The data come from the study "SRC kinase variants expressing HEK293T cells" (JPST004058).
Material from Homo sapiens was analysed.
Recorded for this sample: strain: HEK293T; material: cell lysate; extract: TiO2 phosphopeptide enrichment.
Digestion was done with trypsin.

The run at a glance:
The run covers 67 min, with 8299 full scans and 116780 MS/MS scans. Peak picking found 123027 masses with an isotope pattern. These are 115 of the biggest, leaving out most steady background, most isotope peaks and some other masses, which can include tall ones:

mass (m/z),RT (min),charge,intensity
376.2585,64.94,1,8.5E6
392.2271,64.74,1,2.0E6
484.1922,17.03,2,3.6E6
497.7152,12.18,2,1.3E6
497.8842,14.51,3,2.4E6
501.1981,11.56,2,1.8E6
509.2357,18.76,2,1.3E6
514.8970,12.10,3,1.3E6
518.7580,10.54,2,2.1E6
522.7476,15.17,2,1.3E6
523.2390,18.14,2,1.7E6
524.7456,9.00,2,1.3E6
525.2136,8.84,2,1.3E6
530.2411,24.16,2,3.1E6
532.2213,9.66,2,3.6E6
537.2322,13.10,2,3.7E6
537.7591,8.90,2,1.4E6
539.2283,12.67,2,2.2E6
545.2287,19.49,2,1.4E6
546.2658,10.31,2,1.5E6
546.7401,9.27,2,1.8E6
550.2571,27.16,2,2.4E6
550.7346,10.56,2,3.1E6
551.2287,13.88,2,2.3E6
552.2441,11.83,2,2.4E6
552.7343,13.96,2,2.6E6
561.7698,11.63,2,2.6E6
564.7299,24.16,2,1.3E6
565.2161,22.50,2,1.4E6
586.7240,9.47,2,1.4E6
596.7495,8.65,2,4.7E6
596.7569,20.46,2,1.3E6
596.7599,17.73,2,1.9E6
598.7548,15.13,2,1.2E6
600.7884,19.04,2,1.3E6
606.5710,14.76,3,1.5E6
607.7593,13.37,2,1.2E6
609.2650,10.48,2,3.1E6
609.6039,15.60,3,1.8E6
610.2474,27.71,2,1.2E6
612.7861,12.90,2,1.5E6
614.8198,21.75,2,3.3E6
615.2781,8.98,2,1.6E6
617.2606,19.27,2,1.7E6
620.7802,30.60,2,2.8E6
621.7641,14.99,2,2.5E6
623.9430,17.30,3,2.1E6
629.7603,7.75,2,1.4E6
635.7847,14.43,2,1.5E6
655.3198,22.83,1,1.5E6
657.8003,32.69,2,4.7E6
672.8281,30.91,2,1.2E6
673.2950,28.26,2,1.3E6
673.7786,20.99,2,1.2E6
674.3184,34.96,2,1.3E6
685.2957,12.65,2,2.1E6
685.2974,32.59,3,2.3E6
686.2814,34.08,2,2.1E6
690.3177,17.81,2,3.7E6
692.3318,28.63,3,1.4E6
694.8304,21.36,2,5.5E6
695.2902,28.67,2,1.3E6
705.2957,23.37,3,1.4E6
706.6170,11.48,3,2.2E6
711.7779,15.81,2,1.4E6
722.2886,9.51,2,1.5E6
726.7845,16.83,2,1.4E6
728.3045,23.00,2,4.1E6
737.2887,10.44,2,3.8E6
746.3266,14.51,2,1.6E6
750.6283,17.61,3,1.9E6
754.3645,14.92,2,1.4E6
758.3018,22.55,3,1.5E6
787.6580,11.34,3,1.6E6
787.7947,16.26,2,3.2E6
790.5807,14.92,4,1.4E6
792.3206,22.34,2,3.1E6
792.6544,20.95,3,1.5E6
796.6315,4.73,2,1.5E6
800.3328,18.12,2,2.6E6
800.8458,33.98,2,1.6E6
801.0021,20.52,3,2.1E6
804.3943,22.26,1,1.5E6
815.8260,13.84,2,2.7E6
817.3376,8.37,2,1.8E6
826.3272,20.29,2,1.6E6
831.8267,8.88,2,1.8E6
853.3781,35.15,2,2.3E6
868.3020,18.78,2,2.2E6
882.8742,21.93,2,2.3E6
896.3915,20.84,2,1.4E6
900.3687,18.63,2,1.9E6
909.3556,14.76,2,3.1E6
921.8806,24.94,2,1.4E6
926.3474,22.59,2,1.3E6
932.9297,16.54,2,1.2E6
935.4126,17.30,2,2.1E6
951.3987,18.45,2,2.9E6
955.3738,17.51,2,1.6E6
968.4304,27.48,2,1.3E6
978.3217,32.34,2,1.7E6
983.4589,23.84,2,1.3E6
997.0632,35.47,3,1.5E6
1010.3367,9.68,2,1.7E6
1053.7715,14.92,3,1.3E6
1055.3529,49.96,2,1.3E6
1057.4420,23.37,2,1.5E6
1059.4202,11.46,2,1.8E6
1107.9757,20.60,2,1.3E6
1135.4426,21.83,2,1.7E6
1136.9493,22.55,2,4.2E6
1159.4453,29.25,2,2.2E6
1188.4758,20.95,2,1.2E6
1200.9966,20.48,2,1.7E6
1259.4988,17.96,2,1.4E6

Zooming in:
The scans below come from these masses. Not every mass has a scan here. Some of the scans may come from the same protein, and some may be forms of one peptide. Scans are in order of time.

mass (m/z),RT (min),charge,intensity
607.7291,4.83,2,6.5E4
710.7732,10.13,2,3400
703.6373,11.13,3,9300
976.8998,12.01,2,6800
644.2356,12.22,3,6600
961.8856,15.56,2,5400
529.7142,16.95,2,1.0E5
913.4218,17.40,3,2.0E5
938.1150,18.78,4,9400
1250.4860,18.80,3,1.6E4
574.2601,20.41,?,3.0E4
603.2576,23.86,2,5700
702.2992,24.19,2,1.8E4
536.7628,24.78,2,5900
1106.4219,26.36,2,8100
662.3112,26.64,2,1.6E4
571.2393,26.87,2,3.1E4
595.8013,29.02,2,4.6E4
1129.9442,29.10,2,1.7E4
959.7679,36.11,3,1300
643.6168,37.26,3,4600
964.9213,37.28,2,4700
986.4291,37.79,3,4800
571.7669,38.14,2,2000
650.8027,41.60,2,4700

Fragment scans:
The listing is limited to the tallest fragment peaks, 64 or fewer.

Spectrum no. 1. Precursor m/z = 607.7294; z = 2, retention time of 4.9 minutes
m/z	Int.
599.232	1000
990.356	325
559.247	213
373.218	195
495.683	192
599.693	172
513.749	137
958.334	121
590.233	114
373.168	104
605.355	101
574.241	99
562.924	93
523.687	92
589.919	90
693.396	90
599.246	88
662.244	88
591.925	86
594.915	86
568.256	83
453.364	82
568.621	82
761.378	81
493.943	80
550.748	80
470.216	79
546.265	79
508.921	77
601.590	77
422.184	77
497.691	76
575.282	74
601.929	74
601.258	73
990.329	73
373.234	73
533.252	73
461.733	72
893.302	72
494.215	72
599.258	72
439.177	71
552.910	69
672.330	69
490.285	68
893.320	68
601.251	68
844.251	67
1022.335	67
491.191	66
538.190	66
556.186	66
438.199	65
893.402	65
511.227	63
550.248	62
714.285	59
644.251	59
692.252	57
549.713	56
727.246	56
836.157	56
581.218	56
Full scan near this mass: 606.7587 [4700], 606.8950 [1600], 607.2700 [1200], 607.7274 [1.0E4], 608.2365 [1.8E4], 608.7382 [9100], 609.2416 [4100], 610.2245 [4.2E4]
Match: SHPSDESGY[Phospho]R, 55%
From: a variant or close relative of Periphilin-1 (PPHLN1, Q8NEY8), if the peptide is right
Annotation:
495.683	y8++
893.302	y7+
990.356	y8+
1022.335	b9-H2O+

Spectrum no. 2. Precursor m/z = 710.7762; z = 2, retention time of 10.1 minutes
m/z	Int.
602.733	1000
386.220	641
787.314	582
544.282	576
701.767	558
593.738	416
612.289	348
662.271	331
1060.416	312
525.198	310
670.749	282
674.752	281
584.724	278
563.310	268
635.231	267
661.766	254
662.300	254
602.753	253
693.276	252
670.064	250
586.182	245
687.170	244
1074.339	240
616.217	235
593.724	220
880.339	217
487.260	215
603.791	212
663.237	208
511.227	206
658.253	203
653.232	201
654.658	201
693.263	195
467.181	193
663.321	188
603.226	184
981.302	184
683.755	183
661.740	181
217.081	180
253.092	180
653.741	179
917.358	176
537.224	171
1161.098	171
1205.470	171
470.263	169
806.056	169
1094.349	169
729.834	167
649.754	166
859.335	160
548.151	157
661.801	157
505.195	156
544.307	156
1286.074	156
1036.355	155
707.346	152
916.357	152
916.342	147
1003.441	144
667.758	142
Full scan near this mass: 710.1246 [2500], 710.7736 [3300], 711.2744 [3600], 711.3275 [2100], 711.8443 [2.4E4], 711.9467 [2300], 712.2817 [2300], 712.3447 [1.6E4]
Match: SESGGSEY[Phospho]GTGPGR, 98%
From: Chromodomain-helicase-DNA-binding protein 3 (CHD3, Q12873)
Annotation:
217.081	b2+
386.220	y4+
487.260	y5+
505.195	b6+
544.282	y6+
593.724	y12-H2O++
602.733	y12++
616.217	b7-H2O+
658.253	y13-H2O++
701.767	precursor-H2O++
787.314	y7+
916.357	y8+
917.358	y8+ iso1
1060.416	y10+
1074.339	b11-H2O+

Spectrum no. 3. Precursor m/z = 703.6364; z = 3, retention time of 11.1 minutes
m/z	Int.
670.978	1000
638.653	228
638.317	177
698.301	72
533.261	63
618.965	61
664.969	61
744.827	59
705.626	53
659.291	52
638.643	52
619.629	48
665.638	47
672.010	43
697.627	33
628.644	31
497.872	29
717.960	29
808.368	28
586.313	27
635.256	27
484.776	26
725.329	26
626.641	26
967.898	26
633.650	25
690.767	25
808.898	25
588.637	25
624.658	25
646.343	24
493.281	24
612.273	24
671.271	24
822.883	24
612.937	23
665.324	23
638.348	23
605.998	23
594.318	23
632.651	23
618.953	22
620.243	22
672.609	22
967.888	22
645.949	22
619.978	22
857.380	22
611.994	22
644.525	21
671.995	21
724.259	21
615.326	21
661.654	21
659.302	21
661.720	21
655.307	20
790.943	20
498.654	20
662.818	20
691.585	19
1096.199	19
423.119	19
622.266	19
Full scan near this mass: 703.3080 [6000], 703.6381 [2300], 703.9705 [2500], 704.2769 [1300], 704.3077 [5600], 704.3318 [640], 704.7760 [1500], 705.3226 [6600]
Match: unassigned

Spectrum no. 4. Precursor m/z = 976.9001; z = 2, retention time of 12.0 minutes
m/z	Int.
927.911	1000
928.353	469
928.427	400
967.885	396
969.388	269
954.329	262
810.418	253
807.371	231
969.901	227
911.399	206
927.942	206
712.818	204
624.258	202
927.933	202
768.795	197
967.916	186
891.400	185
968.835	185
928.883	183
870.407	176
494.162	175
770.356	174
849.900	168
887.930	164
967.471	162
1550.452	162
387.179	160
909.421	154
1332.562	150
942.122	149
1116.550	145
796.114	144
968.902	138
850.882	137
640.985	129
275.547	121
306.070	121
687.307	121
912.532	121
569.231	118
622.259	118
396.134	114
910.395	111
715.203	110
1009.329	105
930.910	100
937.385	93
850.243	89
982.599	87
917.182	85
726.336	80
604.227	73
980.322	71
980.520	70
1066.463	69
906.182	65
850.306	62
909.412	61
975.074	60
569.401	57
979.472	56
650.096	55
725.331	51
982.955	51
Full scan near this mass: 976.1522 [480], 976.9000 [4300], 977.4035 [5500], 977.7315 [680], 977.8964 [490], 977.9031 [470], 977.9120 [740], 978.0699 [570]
Match: S[Phospho]SPAAKPGST[Phospho]PSRPSS[Phospho]AK, 15%; else S[Phospho]SPAAKPGST[Phospho]PSRPS[Phospho]SAK, 15%; else SS[Phospho]PAAKPGST[Phospho]PSRPSS[Phospho]AK, 10%; else SS[Phospho]PAAKPGST[Phospho]PSRPS[Phospho]SAK, 5%
From: Microtubule-associated protein RP/EB family member 2 (MAPRE2, Q15555), if the peptide is right
Annotation (best match):
494.162	b5+
569.231	y5+
622.259	b6+
725.331	y6+
891.400	y8-H2O+
909.421	y8+
927.911	precursor-H3PO4++
967.885	precursor-H2O++

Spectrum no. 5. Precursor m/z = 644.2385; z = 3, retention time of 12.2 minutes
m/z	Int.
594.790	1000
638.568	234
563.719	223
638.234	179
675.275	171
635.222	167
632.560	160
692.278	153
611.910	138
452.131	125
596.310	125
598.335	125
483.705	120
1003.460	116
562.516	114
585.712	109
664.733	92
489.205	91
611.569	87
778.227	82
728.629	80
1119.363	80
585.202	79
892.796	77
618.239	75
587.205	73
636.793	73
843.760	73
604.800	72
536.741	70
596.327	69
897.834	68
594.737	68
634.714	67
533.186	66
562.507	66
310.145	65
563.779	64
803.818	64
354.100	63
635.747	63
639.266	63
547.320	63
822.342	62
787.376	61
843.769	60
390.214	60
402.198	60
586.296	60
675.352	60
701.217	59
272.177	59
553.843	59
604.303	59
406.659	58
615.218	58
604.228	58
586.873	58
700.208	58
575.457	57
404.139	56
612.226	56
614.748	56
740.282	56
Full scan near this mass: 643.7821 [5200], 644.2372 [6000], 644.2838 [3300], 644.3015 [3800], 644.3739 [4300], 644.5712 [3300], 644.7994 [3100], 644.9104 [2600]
Match: HY[Phospho]AHTDC[Carbamidomethyl]PGHADY[Phospho]VK, 98%
From: Elongation factor Tu, mitochondrial (TUFM, P49411)
Annotation:
452.131	b3+
483.705	y8++
489.205	y3+
563.719	y9++
587.205	y4-NH3+
604.228	y4+
611.569	precursor-H3PO4+++
612.226	y10-H2O++
638.234	precursor-H2O+++
638.568	precursor-NH3+++
675.275	y5+
740.282	y12++
892.796	b14++
1119.363	b9+

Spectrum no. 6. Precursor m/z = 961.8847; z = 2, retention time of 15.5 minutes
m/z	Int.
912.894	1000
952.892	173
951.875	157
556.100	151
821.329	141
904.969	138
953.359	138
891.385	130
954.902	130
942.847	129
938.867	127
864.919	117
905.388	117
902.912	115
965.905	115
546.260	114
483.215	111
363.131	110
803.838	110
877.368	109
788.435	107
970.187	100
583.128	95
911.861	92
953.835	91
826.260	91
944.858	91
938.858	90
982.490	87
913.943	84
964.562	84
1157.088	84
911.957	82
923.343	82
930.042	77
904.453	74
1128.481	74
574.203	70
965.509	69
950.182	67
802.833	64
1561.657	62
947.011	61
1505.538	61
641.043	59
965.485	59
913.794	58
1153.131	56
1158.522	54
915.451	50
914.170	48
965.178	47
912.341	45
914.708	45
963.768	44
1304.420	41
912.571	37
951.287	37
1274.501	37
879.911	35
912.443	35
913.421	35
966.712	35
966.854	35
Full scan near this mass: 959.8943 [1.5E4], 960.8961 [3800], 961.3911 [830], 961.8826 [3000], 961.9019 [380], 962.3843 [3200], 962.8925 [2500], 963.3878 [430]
Match: TTC[Carbamidomethyl]MSSQGS[Phospho]DDEQIKR, 30%; else TTC[Carbamidomethyl]MSS[Phospho]QGSDDEQIKR, 20%; else TTC[Carbamidomethyl]MS[Phospho]SQGSDDEQIKR, 10%
From: Septin-10 (SEPTIN10, Q9P0V9), if the peptide is right
Annotation (best match):
363.131	b3+
788.435	y6+
912.894	precursor-H3PO4++
952.892	precursor-H2O++
953.359	precursor-NH3++

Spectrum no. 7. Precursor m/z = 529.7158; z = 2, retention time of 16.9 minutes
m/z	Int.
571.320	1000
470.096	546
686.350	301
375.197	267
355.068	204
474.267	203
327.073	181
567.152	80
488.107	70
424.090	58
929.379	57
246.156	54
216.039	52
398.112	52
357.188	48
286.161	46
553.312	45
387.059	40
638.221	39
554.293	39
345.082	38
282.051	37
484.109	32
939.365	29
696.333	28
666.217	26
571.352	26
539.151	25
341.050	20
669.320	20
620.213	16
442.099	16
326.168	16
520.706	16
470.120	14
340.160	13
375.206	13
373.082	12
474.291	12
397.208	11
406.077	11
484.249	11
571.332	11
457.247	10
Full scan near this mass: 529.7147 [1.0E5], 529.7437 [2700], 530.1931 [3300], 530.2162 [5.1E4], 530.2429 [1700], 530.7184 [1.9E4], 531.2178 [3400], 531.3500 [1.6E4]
Match: EY[Phospho]DPVEAR, 99%
From: Microtubule-associated protein RP/EB family member 2 (MAPRE2, Q15555)
Annotation:
246.156	y2+
286.161	y5++
345.082	a2+
355.068	b2-H2O+
357.188	y3-H2O+
373.082	b2+
375.197	y3+
397.208	int(PVEA)
457.247	y4-NH3+
470.096	b3-H2O+
474.267	y4+
488.107	b3+
520.706	precursor-H2O++
553.312	y5-H2O+
554.293	y5-NH3+
567.152	b4-H2O+
571.320	y5+
666.217	b5-H2O+
669.320	y6-NH3+
686.350	y6+
929.379	y7+

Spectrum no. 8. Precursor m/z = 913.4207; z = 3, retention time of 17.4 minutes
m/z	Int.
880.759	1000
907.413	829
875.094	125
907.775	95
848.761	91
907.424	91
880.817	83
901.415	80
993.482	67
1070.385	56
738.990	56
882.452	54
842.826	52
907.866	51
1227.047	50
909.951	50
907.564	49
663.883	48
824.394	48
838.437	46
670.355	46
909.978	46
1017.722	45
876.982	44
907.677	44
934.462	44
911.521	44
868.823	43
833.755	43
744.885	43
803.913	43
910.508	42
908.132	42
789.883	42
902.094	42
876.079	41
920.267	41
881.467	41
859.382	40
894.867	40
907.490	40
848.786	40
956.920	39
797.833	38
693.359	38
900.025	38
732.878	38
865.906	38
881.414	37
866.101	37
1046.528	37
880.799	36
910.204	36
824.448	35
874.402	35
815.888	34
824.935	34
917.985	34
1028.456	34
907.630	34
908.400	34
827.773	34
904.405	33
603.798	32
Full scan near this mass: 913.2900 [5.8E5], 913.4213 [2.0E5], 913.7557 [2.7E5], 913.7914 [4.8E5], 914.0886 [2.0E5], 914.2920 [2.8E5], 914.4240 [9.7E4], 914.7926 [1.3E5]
Match: ERPVQS[Phospho]LKTSRDTS[Phospho]PSSGSAVSSSK, 25%; else ERPVQSLKTS[Phospho]RDTS[Phospho]PSSGSAVSSSK, 15%; else ERPVQSLKT[Phospho]SRDTS[Phospho]PSSGSAVSSSK, 5%
From: Periphilin-1 (PPHLN1, Q8NEY8), if the peptide is right
Annotation (best match):
603.798	b10++
789.883	b13++
824.394	b14-H3PO4++
880.759	precursor-H3PO4+++
907.413	precursor-H2O+++
956.920	b16-NH3++
993.482	y11+
1028.456	b18-H2O++
1227.047	y23++

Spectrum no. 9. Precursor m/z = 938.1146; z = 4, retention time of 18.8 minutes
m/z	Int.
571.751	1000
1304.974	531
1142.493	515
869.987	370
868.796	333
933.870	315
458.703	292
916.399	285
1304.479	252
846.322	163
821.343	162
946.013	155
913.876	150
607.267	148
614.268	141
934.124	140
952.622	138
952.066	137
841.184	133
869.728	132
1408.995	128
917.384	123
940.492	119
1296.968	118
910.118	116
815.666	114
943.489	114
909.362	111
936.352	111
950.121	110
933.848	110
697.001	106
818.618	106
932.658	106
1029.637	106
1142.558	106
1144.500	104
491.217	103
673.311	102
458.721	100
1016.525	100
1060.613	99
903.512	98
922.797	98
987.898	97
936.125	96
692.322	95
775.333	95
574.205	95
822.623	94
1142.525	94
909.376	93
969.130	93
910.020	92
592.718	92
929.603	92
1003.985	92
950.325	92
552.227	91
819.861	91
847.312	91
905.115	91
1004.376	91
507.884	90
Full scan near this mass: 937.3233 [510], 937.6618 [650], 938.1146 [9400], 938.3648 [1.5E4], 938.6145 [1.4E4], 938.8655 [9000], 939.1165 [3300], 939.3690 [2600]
Match: no reliable match

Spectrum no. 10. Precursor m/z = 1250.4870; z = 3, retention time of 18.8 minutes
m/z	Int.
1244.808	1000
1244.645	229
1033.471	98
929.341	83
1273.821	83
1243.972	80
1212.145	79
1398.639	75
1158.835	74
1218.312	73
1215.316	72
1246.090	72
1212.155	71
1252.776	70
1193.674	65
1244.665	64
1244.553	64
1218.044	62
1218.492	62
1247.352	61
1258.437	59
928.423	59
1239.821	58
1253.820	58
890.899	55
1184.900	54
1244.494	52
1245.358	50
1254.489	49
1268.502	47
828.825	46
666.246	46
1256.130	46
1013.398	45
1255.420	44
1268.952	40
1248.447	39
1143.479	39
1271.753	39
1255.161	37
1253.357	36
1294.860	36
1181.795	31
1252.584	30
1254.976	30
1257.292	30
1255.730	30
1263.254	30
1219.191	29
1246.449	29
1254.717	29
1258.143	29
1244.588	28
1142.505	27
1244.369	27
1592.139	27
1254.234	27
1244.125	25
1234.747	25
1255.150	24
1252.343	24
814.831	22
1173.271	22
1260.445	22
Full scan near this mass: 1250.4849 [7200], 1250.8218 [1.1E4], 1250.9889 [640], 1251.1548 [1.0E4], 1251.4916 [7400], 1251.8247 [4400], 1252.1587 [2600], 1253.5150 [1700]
Match: no peptide assigned

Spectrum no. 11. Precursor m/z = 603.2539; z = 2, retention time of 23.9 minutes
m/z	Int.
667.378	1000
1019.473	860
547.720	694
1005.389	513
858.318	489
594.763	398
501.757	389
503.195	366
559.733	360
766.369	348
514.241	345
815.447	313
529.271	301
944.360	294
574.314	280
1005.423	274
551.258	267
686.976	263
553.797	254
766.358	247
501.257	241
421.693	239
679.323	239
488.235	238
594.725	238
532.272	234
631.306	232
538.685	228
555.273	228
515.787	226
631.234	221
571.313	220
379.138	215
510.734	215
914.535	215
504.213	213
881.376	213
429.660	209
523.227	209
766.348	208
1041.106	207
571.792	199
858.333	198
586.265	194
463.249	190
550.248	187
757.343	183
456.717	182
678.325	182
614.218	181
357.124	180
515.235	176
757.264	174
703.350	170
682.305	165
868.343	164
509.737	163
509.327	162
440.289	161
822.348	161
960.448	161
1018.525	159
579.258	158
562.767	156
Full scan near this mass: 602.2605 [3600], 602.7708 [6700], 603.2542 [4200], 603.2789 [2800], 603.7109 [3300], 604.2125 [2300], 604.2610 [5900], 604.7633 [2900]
Match: SLFTY[Phospho]HDSR, 99%
From: Septin-10 (SEPTIN10, Q9P0V9)
Annotation:
379.138	y5++
429.660	y6++
503.195	y7++
514.241	y4+
559.733	y8++
757.264	y5+
858.318	y6+
944.360	b7+
1005.389	y7+

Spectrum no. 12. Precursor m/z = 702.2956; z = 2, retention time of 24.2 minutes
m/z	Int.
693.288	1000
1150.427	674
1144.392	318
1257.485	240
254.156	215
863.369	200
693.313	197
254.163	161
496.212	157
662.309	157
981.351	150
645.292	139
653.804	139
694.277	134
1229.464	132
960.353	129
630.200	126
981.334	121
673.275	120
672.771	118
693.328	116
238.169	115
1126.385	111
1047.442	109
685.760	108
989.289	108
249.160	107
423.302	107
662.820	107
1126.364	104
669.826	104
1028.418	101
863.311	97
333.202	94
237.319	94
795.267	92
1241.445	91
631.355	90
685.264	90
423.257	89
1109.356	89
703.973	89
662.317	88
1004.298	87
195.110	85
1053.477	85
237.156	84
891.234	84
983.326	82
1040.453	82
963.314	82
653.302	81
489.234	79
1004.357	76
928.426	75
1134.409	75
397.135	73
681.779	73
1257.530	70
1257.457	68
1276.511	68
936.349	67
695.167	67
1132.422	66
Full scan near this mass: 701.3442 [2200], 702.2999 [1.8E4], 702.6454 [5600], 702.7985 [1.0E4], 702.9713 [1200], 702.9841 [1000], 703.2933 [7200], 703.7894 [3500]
Match: RPPGY[Phospho]Y[Phospho]SYLK, 90%
From: Ubiquitin carboxyl-terminal hydrolase 10 (USP10, Q14694)
Annotation:
254.163	b2+
333.202	b3-H2O+
423.257	y3+
653.302	precursor-H3PO4++
693.288	precursor-H2O++
891.234	int(PGY[Phospho]Y[Phospho]SY)
963.314	b7-H2O+
981.334	b7+
1126.385	b8-H2O+
1132.422	y8-H2O+
1144.392	b8+
1150.427	y8+
1229.464	y9-H2O+
1257.485	b9+

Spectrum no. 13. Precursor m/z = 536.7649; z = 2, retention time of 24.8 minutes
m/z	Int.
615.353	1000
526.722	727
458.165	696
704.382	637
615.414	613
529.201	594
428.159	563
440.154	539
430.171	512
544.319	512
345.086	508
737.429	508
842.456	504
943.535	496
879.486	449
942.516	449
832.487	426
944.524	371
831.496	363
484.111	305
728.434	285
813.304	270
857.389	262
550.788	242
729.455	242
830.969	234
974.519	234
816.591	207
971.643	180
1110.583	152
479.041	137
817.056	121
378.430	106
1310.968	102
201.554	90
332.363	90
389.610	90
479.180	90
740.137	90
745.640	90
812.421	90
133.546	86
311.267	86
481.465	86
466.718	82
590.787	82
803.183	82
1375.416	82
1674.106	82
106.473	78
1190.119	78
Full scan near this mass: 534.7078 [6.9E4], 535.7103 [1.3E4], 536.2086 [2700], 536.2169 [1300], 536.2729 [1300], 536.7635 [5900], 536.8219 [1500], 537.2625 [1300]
Match: TY[Phospho]LAGQIAR, 90%
From: 28S rRNA (uridine-N(3))-methyltransferase (SPOUT1, Q5T280)
Annotation:
345.086	b2+
430.171	a3+
440.154	b3-H2O+
458.165	b3+
529.201	b4+
544.319	y5+
615.353	y6+
728.434	y7+

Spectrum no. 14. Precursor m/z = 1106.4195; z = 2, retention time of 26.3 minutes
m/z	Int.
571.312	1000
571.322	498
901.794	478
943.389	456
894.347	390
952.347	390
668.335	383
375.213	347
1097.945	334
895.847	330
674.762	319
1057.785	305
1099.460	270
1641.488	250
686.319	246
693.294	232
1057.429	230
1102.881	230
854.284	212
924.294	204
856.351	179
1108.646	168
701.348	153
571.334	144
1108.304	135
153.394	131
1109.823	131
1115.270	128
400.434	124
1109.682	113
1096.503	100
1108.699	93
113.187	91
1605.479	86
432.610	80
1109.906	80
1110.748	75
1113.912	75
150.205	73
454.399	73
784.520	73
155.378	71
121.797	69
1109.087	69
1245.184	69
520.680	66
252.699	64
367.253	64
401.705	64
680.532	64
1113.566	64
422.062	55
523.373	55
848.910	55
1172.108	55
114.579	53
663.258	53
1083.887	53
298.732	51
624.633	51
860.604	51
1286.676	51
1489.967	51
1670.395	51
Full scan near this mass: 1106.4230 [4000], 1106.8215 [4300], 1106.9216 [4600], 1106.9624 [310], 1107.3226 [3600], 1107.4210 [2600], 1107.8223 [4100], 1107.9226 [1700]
Match: FYDANY[Phospho]DGKEY[Phospho]DPVEAR, 45%; else FY[Phospho]DANYDGKEY[Phospho]DPVEAR, 5%
From: Microtubule-associated protein RP/EB family member 2 (MAPRE2, Q15555), if the peptide is right
Annotation (best match):
571.322	y5+
668.335	y6-H2O+
854.284	b6+
1057.429	precursor-H3PO4++
1641.488	b12+

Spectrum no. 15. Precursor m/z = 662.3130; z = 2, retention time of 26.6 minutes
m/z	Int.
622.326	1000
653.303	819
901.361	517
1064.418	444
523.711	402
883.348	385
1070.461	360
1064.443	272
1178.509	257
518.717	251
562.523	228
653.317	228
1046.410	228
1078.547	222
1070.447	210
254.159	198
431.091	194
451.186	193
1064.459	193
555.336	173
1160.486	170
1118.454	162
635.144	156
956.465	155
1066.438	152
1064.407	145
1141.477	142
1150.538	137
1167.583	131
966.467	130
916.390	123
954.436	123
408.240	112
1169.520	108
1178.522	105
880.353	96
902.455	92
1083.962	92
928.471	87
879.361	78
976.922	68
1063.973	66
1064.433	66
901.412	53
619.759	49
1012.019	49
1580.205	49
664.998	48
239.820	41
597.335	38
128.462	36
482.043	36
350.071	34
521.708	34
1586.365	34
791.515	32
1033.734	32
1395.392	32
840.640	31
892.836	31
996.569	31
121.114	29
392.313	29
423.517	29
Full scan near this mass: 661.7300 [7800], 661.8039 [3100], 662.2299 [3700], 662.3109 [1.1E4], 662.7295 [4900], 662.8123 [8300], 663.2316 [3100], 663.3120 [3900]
Match: RPPGYY[Phospho]SYLK, 45%; else RPPGY[Phospho]YSYLK, 45%
From: Ubiquitin carboxyl-terminal hydrolase 10 (USP10, Q14694)
Annotation (best match):
254.159	b2+
408.240	b4+
451.186	b7++
523.711	b8-H2O++
653.303	precursor-H2O++
883.348	b7-H2O+
901.361	b7+
916.390	y6+
1046.410	b8-H2O+
1064.418	b8+
1070.461	y8+
1160.486	b9-NH3+

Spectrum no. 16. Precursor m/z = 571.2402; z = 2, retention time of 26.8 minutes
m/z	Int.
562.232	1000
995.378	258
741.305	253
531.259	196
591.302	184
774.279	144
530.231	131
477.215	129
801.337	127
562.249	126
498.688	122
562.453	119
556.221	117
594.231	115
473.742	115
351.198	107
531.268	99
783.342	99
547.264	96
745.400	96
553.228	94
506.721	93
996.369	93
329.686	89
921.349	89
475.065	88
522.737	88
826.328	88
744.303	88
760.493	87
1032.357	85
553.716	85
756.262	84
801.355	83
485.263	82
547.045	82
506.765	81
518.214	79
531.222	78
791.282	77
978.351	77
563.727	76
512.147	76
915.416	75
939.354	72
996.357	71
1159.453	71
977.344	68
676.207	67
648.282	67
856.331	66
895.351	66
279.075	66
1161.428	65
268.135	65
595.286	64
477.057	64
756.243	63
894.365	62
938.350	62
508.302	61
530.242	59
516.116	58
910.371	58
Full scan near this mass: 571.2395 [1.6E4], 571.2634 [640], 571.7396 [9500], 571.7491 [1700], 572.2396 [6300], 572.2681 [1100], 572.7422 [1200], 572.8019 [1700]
Match: ERDFY[Phospho]FGK, 99%
From: Microtubule-associated protein RP/EB family member 2 (MAPRE2, Q15555) (or a close relative)
Annotation:
506.721	y7++
530.242	b4-H2O+
531.222	b4-NH3+
562.232	precursor-H2O++
594.231	y4+
741.305	y5+
791.282	b5+
856.331	y6+
938.350	b6+
939.354	b6+ iso1
978.351	b7-NH3+
995.378	b7+

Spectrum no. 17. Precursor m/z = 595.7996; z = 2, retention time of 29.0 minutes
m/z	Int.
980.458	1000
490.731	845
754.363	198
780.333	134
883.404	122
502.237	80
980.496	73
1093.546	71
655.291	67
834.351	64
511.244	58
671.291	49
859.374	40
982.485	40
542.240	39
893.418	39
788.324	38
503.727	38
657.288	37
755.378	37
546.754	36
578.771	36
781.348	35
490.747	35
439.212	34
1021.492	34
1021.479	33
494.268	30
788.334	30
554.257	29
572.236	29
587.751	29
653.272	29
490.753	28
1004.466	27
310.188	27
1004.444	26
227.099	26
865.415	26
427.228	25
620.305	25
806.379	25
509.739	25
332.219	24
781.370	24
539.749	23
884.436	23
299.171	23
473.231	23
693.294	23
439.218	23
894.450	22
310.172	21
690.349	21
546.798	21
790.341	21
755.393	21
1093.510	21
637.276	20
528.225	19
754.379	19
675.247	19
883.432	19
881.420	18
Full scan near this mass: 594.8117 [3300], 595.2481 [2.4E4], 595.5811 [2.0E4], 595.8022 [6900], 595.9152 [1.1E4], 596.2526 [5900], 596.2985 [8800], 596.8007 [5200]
Match: PLPEVTDEYK, 90%
From: Lupus La protein (SSB, P05455)
Annotation:
310.172	y2+
439.218	y3+
490.731	y8++
637.276	y5-H2O+
655.291	y5+
671.291	int(PEVTDE)
754.363	y6+
881.420	b8+
883.404	y7+
980.458	y8+
1093.546	y9+

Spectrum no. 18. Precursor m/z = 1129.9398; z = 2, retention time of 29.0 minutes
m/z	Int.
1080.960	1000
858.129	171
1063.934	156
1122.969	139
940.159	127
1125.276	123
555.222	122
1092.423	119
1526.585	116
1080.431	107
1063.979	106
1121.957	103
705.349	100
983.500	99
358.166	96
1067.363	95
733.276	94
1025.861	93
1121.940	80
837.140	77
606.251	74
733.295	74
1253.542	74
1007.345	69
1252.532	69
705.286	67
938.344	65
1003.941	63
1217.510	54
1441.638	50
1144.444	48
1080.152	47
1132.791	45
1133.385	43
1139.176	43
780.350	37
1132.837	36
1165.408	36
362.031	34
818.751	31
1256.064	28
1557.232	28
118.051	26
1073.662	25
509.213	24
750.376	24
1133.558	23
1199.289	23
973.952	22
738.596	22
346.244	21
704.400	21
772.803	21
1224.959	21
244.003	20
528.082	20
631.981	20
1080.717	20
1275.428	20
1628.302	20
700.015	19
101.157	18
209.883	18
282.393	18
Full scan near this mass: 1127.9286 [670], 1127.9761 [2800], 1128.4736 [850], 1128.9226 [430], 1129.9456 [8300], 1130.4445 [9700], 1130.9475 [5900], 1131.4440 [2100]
Match: KNDMDEPPPLDY[Phospho]GSGEDDGK, 45%; else KNDMDEPPPLDYGS[Phospho]GEDDGK, 15%
From: Chromodomain-helicase-DNA-binding protein 3 (CHD3, Q12873), if the peptide is right
Annotation (best match):
358.166	b3+
733.276	b6+
1007.345	y9+
1080.960	precursor-H3PO4++
1252.532	b11+
1253.542	b11+ iso1
1526.585	y14+

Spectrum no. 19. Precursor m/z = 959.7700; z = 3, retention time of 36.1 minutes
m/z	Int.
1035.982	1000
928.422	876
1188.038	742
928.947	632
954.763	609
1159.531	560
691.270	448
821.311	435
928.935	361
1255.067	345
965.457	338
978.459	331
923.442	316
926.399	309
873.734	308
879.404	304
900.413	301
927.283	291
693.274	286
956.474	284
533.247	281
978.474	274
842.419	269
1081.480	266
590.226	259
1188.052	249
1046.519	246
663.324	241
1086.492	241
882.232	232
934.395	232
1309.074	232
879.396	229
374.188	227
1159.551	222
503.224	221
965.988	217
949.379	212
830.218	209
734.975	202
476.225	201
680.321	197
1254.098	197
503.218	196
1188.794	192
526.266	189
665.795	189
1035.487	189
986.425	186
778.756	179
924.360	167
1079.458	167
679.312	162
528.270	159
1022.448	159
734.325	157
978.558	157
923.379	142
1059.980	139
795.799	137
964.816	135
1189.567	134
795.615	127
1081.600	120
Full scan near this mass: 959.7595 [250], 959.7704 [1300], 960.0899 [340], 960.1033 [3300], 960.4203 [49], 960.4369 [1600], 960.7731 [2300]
Match: LEEMGFTDVGPENKPVSVQETY[Phospho]EAK, 90%
From: Septin-10 (SEPTIN10, Q9P0V9)
Annotation:
503.218	b4+
590.226	y4+
665.795	y11++
691.270	y5+
923.379	b8+
928.422	y16++
956.474	b18-H2O++
965.457	b18++
1022.448	b9+
1035.487	y18++
1079.458	b10+
1159.531	y20++
1188.038	y21++
1309.074	y23-H2O++

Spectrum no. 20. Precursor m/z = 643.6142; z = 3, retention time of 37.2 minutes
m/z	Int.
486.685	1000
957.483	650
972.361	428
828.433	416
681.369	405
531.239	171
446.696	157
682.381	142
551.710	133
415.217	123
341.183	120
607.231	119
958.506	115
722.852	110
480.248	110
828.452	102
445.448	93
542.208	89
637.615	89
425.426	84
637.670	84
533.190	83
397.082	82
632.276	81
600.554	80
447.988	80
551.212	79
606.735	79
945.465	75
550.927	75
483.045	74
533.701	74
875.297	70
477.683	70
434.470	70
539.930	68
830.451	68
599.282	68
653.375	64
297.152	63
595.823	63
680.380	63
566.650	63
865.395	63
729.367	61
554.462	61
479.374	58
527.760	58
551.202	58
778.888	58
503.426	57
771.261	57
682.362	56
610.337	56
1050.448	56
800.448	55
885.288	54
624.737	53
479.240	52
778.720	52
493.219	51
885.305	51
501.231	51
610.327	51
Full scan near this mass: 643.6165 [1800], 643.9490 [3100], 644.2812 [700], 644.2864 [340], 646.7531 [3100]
Match: DIRPGAAFEPTY[Phospho]IY[Phospho]R, 90%
From: Ubiquitin carboxyl-terminal hydrolase 10 (USP10, Q14694)
Annotation:
297.152	b6-NH3++
341.183	b7++
477.683	y6-H2O++
479.240	b9++
486.685	y6++
527.760	b10++
531.239	y3+
542.208	y7-H2O++
551.202	y7++
610.327	b6+
624.737	y8++
637.615	precursor-H2O+++
681.369	b7+
828.433	b8+
875.297	y5+
957.483	b9+
972.361	y6+

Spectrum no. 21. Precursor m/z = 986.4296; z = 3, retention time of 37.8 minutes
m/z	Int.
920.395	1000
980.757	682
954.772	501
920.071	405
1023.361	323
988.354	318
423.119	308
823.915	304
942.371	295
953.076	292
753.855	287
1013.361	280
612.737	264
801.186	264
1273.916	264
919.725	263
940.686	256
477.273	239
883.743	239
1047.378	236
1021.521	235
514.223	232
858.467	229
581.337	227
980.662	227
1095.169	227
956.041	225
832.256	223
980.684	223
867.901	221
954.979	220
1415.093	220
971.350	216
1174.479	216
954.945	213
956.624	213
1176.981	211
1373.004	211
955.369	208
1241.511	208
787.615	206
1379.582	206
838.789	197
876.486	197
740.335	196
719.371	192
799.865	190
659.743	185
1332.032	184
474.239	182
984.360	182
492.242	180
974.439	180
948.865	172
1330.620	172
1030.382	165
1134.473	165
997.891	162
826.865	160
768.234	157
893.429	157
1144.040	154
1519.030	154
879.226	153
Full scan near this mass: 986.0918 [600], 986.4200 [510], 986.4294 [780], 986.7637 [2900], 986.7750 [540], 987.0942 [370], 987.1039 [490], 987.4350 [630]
Match: no confident match

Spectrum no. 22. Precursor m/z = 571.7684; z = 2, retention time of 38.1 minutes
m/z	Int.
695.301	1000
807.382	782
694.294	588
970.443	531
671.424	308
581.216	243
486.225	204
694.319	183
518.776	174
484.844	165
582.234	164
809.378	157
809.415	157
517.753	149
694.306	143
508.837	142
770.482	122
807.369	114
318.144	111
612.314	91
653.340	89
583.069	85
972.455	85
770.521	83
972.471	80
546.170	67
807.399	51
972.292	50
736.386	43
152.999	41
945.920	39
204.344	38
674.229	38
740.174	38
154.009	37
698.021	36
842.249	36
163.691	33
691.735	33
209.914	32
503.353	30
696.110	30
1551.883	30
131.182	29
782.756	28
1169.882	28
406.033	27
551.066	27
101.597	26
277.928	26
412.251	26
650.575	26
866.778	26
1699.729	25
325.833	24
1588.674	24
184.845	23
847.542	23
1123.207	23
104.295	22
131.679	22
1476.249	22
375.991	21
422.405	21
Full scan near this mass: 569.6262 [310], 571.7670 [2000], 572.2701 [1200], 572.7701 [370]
Match: TAYLLY[Phospho]YR, 55%; else TAYLLYY[Phospho]R, 45%
From: Ubiquitin carboxyl-terminal hydrolase 10 (USP10, Q14694)
Annotation (best match):
318.144	b3-H2O+
581.216	y3+
694.294	y4+
807.382	y5+
970.443	y6+

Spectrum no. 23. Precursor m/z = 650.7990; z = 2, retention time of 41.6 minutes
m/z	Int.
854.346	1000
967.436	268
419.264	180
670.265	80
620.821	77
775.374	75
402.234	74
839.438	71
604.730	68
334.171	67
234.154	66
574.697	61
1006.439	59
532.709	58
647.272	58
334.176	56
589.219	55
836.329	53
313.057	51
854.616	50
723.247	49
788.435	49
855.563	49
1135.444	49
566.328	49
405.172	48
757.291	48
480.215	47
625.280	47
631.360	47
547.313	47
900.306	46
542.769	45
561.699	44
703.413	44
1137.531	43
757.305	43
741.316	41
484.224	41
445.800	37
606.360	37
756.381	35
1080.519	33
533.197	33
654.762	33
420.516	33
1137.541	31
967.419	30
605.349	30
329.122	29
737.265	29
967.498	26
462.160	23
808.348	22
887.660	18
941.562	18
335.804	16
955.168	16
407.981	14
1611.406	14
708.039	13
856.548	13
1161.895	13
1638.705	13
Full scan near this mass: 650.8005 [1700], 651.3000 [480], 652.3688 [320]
Match: YGLLPSHASY[Phospho]L, 90%
From: Threonylcarbamoyl-AMP synthase (YRDC, Q86U90)
Annotation:
334.176	b3+
462.160	y3+
484.224	y8++
533.197	y4+
670.265	y5+
723.247	int(PSHASY[Phospho])
757.291	y6+
836.329	y7-H2O+
839.438	b8+
854.346	y7+
967.436	y8+
1080.519	y9+
1137.531	y10+

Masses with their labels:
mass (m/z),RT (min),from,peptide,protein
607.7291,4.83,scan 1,SHPSDESGY[Phospho]R (uncertain),"a variant or close relative of PPHLN1, if the peptide is right"
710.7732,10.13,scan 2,SESGGSEY[Phospho]GTGPGR,CHD3
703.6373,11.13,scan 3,unknown,-
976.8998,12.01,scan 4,S[Phospho]SPAAKPGST[Phospho]PSRPSS[Phospho]AK (only a guess),"MAPRE2, if the peptide is right"
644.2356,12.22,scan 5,HY[Phospho]AHTDC[Carbamidomethyl]PGHADY[Phospho]VK,TUFM
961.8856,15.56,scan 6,TTC[Carbamidomethyl]MSSQGS[Phospho]DDEQIKR (only a guess),"SEPTIN10, if the peptide is right"
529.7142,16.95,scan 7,EY[Phospho]DPVEAR,MAPRE2
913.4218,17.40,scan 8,ERPVQS[Phospho]LKTSRDTS[Phospho]PSSGSAVSSSK (only a guess),"PPHLN1, if the peptide is right"
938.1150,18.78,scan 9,unknown,-
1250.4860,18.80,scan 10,unknown,-
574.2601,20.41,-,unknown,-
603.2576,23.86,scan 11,SLFTY[Phospho]HDSR,SEPTIN10
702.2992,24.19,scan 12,RPPGY[Phospho]Y[Phospho]SYLK,USP10
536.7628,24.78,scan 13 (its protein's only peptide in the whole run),TY[Phospho]LAGQIAR,SPOUT1 (rests on one peptide)
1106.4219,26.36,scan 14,FYDANY[Phospho]DGKEY[Phospho]DPVEAR (only a guess),"MAPRE2, if the peptide is right"
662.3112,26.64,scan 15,RPPGYY[Phospho]SYLK (site uncertain),USP10
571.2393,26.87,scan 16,ERDFY[Phospho]FGK,MAPRE2 (or a close relative)
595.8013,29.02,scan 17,PLPEVTDEYK,SSB
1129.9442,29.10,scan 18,KNDMDEPPPLDY[Phospho]GSGEDDGK (only a guess),"CHD3, if the peptide is right"
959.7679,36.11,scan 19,LEEMGFTDVGPENKPVSVQETY[Phospho]EAK,SEPTIN10
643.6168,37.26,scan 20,DIRPGAAFEPTY[Phospho]IY[Phospho]R,USP10
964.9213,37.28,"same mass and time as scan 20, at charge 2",DIRPGAAFEPTY[Phospho]IY[Phospho]R,USP10
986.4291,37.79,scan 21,unknown,-
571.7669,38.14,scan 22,TAYLLY[Phospho]YR (site uncertain),USP10
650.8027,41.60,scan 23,YGLLPSHASY[Phospho]L,YRDC

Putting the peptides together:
- Scans 7 and 16: 2 peptides of Microtubule-associated protein RP/EB family member 2 (MAPRE2, Q15555). These scans cover residues 166-173 and 264-271 of its 327 residues. 1 of the peptides could also come from a close relative. Scans 4 and 14 may belong here too.
- Scans 11 and 19: 2 peptides of Septin-10 (SEPTIN10, Q9P0V9). These scans cover residues 163-171 and 327-351 of its 454 residues. Scan 6 may belong here too.
- Scans 12, 15, 20 and 22: 3 peptides of Ubiquitin carboxyl-terminal hydrolase 10 (USP10, Q14694). These scans cover residues 155-164, 492-506 and 786-793 of its 798 residues.